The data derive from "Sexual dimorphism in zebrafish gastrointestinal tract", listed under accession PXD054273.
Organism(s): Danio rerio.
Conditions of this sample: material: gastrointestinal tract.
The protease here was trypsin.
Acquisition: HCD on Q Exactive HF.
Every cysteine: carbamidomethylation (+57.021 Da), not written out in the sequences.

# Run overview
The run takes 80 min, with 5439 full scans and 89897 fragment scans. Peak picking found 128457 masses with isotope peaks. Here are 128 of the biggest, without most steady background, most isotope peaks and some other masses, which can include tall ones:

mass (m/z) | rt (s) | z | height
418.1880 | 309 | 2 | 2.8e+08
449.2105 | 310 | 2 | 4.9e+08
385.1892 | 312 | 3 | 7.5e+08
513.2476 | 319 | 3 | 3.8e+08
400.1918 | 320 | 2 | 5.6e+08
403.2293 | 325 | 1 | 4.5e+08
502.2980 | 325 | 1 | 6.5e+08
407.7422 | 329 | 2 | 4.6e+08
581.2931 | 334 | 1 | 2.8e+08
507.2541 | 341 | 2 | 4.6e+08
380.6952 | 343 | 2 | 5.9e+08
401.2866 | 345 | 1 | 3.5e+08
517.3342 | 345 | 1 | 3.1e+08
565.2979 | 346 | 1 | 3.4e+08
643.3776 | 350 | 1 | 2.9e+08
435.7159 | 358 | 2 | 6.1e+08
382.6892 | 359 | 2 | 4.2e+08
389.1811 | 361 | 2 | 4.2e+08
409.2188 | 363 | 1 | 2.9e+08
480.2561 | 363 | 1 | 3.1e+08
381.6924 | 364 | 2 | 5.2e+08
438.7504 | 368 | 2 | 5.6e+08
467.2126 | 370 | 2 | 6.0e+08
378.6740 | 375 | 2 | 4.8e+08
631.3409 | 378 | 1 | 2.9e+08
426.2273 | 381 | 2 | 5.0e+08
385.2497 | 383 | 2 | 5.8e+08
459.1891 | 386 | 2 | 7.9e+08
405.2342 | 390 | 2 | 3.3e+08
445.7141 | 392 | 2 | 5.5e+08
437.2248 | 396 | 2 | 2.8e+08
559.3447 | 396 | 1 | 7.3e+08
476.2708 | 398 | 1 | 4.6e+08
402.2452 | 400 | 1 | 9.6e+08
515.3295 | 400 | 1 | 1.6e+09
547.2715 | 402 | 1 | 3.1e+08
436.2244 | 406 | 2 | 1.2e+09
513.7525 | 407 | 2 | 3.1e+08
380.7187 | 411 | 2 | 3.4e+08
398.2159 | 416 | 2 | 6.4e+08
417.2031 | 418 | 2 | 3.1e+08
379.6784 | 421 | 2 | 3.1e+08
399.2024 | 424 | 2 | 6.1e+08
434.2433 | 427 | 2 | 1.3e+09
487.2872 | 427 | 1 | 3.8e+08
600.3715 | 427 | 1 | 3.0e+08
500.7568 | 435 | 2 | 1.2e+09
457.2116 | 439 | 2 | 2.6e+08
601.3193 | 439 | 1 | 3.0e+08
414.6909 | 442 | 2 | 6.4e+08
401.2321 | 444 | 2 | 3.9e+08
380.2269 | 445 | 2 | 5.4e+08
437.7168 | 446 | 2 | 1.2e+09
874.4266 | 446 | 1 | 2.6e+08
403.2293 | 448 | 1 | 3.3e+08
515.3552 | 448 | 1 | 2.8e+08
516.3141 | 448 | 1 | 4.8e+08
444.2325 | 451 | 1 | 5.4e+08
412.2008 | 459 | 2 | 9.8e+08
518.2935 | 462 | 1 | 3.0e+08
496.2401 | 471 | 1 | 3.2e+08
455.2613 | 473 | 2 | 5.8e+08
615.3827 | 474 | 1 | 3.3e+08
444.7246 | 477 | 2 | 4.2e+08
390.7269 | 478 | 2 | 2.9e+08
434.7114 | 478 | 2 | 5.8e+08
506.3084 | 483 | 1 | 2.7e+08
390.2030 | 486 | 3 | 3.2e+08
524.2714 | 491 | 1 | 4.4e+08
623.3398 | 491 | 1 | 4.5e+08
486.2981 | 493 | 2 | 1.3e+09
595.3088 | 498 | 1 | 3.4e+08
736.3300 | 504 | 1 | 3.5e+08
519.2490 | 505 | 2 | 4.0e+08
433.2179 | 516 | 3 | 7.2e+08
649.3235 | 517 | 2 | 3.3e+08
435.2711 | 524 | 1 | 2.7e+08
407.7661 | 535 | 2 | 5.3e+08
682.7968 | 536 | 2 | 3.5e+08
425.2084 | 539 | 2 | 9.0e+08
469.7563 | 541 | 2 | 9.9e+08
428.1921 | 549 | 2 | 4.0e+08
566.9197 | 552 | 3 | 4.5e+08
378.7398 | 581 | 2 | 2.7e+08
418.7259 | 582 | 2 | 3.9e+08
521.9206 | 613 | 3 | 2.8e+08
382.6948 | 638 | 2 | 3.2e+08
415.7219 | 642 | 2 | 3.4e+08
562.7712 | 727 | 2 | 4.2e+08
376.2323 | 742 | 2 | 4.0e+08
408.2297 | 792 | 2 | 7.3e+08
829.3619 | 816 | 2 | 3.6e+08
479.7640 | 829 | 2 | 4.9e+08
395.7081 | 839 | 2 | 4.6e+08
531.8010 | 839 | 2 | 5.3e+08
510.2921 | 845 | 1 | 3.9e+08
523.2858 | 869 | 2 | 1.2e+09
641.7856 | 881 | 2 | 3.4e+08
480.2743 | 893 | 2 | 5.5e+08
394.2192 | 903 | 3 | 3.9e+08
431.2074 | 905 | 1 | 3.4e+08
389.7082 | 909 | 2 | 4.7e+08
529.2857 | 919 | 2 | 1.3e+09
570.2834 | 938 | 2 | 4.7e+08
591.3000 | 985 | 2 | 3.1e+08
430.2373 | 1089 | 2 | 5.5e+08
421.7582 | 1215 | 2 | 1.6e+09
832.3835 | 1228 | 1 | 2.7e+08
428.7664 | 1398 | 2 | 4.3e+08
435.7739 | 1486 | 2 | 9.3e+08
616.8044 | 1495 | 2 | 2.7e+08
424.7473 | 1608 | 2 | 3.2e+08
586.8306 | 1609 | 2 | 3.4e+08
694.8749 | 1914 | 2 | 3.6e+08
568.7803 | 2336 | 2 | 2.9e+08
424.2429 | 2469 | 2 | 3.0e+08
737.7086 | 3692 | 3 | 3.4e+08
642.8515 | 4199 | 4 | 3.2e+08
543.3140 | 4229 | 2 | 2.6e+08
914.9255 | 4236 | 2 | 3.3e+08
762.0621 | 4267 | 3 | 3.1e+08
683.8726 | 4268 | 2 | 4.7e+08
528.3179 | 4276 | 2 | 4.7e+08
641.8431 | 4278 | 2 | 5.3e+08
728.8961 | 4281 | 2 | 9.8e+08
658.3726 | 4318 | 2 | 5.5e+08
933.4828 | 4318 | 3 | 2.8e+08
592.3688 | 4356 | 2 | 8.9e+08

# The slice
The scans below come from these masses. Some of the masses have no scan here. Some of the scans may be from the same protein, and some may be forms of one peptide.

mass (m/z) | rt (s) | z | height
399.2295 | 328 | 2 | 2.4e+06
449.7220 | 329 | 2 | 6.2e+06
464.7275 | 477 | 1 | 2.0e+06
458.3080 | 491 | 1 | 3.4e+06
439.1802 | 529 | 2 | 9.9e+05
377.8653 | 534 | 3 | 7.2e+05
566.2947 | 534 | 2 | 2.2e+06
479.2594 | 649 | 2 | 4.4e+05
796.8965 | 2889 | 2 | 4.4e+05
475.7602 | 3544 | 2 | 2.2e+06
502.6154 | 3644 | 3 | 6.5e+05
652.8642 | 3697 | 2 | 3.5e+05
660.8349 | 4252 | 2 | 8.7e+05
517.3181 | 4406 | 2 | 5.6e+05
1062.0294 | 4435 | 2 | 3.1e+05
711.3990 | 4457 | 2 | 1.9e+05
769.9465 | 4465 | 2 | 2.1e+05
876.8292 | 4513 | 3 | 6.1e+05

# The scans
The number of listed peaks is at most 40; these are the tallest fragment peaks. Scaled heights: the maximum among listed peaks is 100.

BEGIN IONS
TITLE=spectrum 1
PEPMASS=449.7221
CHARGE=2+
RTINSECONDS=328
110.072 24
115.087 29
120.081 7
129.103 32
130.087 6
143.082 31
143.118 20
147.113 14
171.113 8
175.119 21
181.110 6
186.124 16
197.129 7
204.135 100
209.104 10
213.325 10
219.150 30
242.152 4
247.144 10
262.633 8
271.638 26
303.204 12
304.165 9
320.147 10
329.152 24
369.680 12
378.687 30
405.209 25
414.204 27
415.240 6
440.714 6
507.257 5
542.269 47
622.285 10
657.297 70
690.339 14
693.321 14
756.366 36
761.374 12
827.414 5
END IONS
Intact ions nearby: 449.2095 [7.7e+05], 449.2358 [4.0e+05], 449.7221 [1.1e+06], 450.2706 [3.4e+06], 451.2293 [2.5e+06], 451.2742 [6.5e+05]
Explained peaks:
110.072 imm. H
115.087 a2
143.082 b2
143.118 internal AV-CO
171.113 internal AV
175.119 y1
242.152 b3
262.633 y4-H2O++
271.638 y4++
304.165 y2
320.147 y5-H2O++
329.152 y5++
369.680 y6-H2O++
378.687 y6++
405.209 y3
414.204 y7++
440.714 precursor-H2O++
542.269 y4
657.297 y5
756.366 y6
Top candidate: AAVDHTER, very strong
From: E3 ubiquitin/ISG15 ligase TRIM25-like isoform X2 (ftr30, A0AC58I1B9)

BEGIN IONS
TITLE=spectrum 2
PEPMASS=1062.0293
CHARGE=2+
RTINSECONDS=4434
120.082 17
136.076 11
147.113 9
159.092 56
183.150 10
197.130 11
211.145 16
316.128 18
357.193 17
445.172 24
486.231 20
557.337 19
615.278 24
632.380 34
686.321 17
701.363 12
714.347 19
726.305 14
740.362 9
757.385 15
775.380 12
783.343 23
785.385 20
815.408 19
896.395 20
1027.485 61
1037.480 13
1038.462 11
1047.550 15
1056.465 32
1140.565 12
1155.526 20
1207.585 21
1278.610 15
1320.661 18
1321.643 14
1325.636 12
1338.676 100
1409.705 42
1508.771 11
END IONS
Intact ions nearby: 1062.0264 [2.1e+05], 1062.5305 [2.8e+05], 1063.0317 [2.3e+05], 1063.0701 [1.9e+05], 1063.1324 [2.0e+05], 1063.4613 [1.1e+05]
Explained peaks:
120.082 imm. F
159.092 imm. W
183.150 internal LP-CO
211.145 internal LP
316.128 internal WE
357.193 b3
445.172 internal WEE
486.231 b4
615.278 b5
701.363 y6
714.347 b6
757.385 a7
785.385 b7
815.408 y7
1027.485 y9
1140.565 y10
1320.661 y12-H2O
1321.643 y12-NH3
1338.676 y12
1409.705 y13
1508.771 y14
Top candidate: GLWEEVAPTLPDNHFDGIL, very strong
From: Guanidinoacetate N-methyltransferase (gamt, Q71N41)

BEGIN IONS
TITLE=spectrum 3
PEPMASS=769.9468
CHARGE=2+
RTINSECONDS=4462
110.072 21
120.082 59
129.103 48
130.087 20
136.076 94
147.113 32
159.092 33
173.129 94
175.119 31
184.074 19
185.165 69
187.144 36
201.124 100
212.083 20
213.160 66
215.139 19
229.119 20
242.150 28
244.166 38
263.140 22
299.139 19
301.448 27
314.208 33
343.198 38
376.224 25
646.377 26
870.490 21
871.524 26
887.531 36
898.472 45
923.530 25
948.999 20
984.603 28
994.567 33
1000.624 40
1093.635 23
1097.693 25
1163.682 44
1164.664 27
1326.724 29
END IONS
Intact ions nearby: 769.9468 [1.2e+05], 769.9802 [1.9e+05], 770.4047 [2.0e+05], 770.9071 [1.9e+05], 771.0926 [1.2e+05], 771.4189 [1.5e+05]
Explained peaks:
129.103 y1-H2O
130.087 y1-NH3
136.076 imm. Y
147.113 y1
185.165 a2
213.160 b2
314.208 internal ILS
376.224 b3
646.377 y6
870.490 y8-NH3
887.531 y8
1000.624 y9
1093.635 b9
1163.682 y10
1326.724 y11
Top candidate: VLYYLQILSGELK, very strong
From: DNA damage-binding protein 1 isoform X1 (ddb1, A0AC58HT31)

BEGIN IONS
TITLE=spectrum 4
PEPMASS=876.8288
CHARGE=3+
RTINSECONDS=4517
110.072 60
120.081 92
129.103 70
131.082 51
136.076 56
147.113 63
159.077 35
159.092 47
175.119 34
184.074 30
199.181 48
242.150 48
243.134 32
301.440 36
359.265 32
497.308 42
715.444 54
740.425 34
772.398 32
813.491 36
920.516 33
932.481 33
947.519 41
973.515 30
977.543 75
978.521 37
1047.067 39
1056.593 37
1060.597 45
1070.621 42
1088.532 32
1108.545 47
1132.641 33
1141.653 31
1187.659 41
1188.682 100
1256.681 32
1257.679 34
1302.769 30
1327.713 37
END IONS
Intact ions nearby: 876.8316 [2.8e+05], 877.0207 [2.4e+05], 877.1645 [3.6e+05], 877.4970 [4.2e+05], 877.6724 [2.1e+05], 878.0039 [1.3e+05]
Explained peaks:
110.072 imm. H
129.103 y1-H2O
147.113 y1
242.150 internal LAG
359.265 y3
715.444 y7
740.425 y15-H2O++
947.519 b9
977.543 b20-NH3++
1056.593 y10
1060.597 b10
1188.682 b12
1256.681 y12
1257.679 y12 13C
1327.713 y13
Top candidate: AAQIELLHALAGIAAENNLGEGILVK, strong
From: Eukaryotic translation initiation factor 3 subunit C (eif3c, Q6PFQ2)

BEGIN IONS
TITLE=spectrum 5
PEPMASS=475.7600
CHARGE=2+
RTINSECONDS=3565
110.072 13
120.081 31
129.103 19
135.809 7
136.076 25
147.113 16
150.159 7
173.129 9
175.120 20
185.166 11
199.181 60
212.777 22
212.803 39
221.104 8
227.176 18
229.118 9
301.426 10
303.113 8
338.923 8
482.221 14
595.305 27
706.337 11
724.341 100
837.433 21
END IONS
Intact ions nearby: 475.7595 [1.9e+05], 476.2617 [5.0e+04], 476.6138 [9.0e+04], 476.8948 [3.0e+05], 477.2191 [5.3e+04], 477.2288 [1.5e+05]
Explained peaks:
120.081 imm. F
175.120 y1
199.181 a2
227.176 b2
482.221 y3
595.305 y4
706.337 y5-H2O
724.341 y5
837.433 y6
Top candidate: LLEIFCR, very strong
From: E3 ubiquitin/ISG15 ligase TRIM25-like isoform X2 (ftr30, A0AC58I1B9)

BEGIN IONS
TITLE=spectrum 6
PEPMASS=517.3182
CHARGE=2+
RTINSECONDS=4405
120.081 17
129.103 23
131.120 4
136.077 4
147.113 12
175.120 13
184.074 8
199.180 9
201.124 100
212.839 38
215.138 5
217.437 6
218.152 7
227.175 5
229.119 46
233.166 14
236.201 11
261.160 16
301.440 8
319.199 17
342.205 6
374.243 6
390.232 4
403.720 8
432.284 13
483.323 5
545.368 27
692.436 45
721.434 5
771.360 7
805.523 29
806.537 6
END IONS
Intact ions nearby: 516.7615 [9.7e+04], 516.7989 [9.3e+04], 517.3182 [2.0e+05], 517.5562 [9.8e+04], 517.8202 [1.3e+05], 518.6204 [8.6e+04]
Explained peaks:
120.081 imm. F
129.103 y1-H2O
147.113 y1
199.180 internal LL-CO
201.124 a2
215.138 internal LT
218.152 y2
227.175 internal LL
229.119 b2
233.166 internal LF-CO
261.160 internal LF
319.199 y3
342.205 b3
374.243 internal LLF
432.284 y4
545.368 y5
692.436 y6
805.523 y7
Top candidate: DLLFILTAK, very strong
From: DNA damage-binding protein 1 isoform X1 (ddb1, A0AC58HT31)

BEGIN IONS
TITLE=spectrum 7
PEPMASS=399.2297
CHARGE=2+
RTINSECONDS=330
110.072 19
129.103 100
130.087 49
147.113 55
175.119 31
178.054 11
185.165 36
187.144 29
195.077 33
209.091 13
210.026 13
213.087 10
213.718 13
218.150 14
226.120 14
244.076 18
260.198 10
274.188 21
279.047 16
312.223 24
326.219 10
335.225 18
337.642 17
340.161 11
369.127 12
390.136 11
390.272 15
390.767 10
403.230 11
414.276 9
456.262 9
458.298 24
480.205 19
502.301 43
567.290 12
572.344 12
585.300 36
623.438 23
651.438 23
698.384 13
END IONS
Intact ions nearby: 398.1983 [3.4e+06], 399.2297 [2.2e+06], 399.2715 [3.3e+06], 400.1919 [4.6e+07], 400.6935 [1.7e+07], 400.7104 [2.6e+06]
Explained peaks:
110.072 imm. H
129.103 y1-H2O
130.087 y1-NH3
147.113 y1
185.165 a2
456.262 y4
567.290 y5-H2O
585.300 y5
698.384 y6
Top candidate: VIEATHK, strong
From: E3 ubiquitin/ISG15 ligase TRIM25-like isoform X2 (ftr30, A0AC58I1B9)

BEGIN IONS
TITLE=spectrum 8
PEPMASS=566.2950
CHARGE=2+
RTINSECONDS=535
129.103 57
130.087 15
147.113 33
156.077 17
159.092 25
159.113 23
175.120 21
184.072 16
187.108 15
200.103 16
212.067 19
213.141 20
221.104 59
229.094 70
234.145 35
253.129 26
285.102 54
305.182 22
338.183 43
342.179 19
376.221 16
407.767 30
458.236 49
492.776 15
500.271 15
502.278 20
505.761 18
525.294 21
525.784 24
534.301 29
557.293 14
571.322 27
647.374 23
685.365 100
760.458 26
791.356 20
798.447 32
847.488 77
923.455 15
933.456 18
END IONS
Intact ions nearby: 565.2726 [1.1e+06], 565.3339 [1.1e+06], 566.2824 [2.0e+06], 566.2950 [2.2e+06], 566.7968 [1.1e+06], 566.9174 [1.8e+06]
Explained peaks:
129.103 y1-H2O
130.087 y1-NH3
147.113 y1
221.104 b2-CH4SO
234.145 y2
285.102 b2
305.182 y3
338.183 internal HSL
376.221 y4
492.776 y10++
534.301 precursor-CH4SO++
557.293 precursor-H2O++
647.374 y7
760.458 y8
847.488 y9
Top candidate: M[+15.9949]HSLATVAASK, very strong
From: Guanidinoacetate N-methyltransferase (gamt, Q71N41)

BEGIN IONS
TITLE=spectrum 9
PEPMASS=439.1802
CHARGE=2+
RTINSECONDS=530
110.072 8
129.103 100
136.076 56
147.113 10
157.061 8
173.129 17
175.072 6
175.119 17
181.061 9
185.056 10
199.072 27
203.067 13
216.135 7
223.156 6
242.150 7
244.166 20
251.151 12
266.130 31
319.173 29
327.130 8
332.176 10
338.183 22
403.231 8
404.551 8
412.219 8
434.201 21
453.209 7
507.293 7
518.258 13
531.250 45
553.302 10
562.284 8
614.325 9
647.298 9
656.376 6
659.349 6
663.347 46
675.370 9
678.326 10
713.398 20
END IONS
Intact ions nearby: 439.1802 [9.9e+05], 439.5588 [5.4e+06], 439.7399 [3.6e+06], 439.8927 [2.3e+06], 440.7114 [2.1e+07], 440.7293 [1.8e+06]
Explained peaks:
175.119 y1
203.067 a2
403.231 y3
518.258 y4
647.298 y5
Top candidate: DDEDLDR, moderate
From: Tetraspanin (tspan6, Q7SXT2), if the peptide is right

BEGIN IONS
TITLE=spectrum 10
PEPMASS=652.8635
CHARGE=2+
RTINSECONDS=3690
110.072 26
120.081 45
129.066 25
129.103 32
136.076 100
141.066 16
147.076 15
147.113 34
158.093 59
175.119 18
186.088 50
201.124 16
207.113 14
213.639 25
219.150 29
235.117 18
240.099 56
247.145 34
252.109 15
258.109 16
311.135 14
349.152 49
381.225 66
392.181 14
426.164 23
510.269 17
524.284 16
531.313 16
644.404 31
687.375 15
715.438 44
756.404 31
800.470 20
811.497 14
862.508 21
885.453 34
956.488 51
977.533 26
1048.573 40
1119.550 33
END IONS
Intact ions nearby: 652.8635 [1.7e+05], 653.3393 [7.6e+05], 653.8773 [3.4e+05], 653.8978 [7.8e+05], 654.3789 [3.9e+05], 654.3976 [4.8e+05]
Explained peaks:
129.103 y1-H2O
136.076 imm. Y
147.113 y1
201.124 a2
392.181 b3
687.375 y6
800.470 y7
Top candidate: IDYILNLANQK, strong
From: Guanine nucleotide-binding protein G(s) subunit alpha (gnas, A0A8M1PZ01)

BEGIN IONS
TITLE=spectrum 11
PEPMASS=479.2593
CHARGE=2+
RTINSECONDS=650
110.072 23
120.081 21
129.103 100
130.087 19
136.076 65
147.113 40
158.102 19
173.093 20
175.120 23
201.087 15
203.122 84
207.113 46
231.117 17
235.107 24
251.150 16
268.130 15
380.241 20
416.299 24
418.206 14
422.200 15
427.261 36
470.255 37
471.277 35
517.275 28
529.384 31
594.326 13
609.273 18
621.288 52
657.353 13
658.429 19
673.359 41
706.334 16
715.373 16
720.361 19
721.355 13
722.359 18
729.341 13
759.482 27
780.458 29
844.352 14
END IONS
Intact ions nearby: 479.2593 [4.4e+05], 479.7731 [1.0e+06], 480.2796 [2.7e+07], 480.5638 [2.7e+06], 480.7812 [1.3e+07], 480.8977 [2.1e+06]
Explained peaks:
175.120 y1
268.130 b3-NH3
418.206 y3
470.255 precursor-H2O++
517.275 y4
673.359 y6
Top candidate: QGVGVVENR, strong
From: Si:ch211-119e14.1 (si:ch211-119e14.1, A0A0R4IFY5)

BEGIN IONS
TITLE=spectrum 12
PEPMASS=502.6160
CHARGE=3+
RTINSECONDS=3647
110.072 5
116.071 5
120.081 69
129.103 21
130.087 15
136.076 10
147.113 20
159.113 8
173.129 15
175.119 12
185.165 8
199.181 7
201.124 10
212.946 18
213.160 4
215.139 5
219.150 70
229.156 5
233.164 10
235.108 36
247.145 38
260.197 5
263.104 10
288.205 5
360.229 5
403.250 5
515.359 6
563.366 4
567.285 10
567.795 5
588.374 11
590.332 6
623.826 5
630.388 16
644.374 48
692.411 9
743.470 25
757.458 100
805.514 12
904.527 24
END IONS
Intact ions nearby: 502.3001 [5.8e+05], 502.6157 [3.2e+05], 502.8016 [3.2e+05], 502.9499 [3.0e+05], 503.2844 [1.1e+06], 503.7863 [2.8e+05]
Explained peaks:
120.081 imm. F
129.103 y1-H2O
130.087 y1-NH3
147.113 y1
260.197 y2
567.285 b9++
588.374 y5
623.826 b10++
Top candidate: DKRFEELTNLIK, strong
From: Eukaryotic translation initiation factor 3 subunit C (eif3c, Q6PFQ2)

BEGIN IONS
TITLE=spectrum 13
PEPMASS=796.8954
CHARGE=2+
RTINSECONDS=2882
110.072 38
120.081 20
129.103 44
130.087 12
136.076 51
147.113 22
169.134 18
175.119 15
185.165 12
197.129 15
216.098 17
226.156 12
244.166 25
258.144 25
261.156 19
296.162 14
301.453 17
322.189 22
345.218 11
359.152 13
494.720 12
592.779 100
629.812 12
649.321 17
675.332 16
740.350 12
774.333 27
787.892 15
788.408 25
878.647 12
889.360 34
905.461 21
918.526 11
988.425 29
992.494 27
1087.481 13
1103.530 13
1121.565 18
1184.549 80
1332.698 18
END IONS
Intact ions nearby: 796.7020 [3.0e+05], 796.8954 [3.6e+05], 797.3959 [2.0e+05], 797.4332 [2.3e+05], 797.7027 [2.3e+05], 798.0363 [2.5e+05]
Explained peaks:
110.072 imm. H
169.134 internal PV-CO
175.119 y1
197.129 internal PV
216.098 internal NT
296.162 b3
494.720 y8++
592.779 y10++
649.321 y11++
774.333 y6
787.892 precursor-H2O++
889.360 y7
988.425 y8
1184.549 y10
Top candidate: [-17.0265]-QALLPVVDHNTCSR, very strong
From: pancreatic elastase (cela1.4, Q4QRH5)

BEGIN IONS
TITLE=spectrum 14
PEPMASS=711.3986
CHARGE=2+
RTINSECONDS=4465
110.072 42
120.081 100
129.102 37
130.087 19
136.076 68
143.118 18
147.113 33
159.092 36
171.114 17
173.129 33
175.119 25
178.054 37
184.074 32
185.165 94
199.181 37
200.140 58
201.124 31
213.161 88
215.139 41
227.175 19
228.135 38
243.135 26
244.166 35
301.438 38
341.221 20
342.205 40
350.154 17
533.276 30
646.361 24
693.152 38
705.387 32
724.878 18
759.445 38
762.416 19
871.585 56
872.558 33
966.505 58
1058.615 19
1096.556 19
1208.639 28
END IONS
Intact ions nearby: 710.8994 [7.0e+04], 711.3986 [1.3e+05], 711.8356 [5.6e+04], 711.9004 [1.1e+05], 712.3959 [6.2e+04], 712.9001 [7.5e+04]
Explained peaks:
120.081 imm. F
129.102 y1-H2O
130.087 y1-NH3
147.113 y1
185.165 a2
213.161 b2
342.205 b3
705.387 y7
762.416 y8
966.505 y10
1208.639 y12
Top candidate: VLEIGFGMAIAATK via the M+1 peak, strong
From: Guanidinoacetate N-methyltransferase (gamt, Q71N41)

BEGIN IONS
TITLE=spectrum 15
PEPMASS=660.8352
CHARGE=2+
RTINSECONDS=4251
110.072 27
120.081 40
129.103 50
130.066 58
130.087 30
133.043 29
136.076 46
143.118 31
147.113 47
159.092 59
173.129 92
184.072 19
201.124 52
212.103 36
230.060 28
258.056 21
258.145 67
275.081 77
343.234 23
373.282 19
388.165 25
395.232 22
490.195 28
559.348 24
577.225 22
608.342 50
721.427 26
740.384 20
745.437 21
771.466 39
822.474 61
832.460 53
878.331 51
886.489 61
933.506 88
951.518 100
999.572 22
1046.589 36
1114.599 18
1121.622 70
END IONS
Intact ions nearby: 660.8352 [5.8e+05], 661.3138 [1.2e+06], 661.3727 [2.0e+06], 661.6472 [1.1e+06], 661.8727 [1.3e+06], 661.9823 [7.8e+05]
Explained peaks:
129.103 y1-H2O
130.087 y1-NH3
133.043 a1
147.113 y1
159.092 imm. W
258.056 b2-NH3
275.081 b2
373.282 y3
388.165 b3
559.348 y5
832.460 y7
933.506 y8
1046.589 y9
Top candidate: CNLTSWGELLK, very strong
From: Guanidinoacetate N-methyltransferase (gamt, Q71N41)

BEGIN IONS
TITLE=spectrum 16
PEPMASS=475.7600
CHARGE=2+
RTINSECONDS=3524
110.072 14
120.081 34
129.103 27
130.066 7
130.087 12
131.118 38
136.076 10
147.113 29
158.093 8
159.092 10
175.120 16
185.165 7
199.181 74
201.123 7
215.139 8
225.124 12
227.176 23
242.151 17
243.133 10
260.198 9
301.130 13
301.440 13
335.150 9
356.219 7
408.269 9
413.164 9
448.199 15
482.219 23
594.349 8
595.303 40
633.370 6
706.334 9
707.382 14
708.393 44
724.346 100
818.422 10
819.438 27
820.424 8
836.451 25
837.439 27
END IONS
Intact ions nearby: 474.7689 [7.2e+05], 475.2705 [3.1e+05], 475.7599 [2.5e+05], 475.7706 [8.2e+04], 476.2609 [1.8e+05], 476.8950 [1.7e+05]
The same precursor as scan 5. Recurring here: scan 5's b2, y1, y3, y4 and y5.
Explained peaks:
120.081 imm. F
158.093 y1-NH3
175.120 y1
199.181 a2
215.139 internal LE-CO
225.124 internal LE-H2O
227.176 b2
243.133 internal LE
335.150 y2
356.219 b3
482.219 y3
595.303 y4
706.334 y5-H2O
724.346 y5
Top candidate: LLEIFCR, very strong
From: E3 ubiquitin/ISG15 ligase TRIM25-like isoform X2 (ftr30, A0AC58I1B9)

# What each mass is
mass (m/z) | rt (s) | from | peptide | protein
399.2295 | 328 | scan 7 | VIEATHK | ftr30
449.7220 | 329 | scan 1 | AAVDHTER | ftr30
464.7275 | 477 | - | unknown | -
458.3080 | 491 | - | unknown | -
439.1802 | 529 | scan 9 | DDEDLDR (uncertain) | tspan6, if the peptide is right
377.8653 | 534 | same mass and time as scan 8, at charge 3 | M[+15.9949]HSLATVAASK | gamt
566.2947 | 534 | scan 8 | M[+15.9949]HSLATVAASK | gamt
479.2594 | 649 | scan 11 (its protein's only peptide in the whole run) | QGVGVVENR | si:ch211-119e14.1 (rests on one peptide)
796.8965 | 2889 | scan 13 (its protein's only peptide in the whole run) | [-17.0265]-QALLPVVDHNTCSR | cela1.4 (rests on one peptide)
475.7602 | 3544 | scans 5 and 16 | LLEIFCR | ftr30
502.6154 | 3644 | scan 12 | DKRFEELTNLIK | eif3c
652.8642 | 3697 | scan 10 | IDYILNLANQK | gnas
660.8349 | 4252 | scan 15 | CNLTSWGELLK | gamt
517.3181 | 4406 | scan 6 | DLLFILTAK | ddb1
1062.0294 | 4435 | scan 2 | GLWEEVAPTLPDNHFDGIL | gamt
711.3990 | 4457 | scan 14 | VLEIGFGMAIAATK via the M+1 peak | gamt
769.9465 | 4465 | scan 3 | VLYYLQILSGELK | ddb1
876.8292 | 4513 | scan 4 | AAQIELLHALAGIAAENNLGEGILVK | eif3c

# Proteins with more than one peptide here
- Scans 1, 5, 7 and 16: 3 peptides of E3 ubiquitin/ISG15 ligase TRIM25-like isoform X2 (ftr30, A0AC58I1B9). These scans cover residues 147-153, 165-171 and 239-246 of its 562 residues.
- Scans 2, 8, 14 and 15: 4 peptides of Guanidinoacetate N-methyltransferase (gamt, Q71N41). These scans cover residues 48-58, 62-75, 113-131 and 167-177 of its 234 residues.
- Scans 3 and 6: 2 peptides of DNA damage-binding protein 1 isoform X1 (ddb1, A0AC58HT31). These scans cover residues 75-83 and 515-527 of its 1140 residues.
- Scans 4 and 12: 2 peptides of Eukaryotic translation initiation factor 3 subunit C (eif3c, Q6PFQ2). These scans cover residues 54-65 and 348-373 of its 926 residues.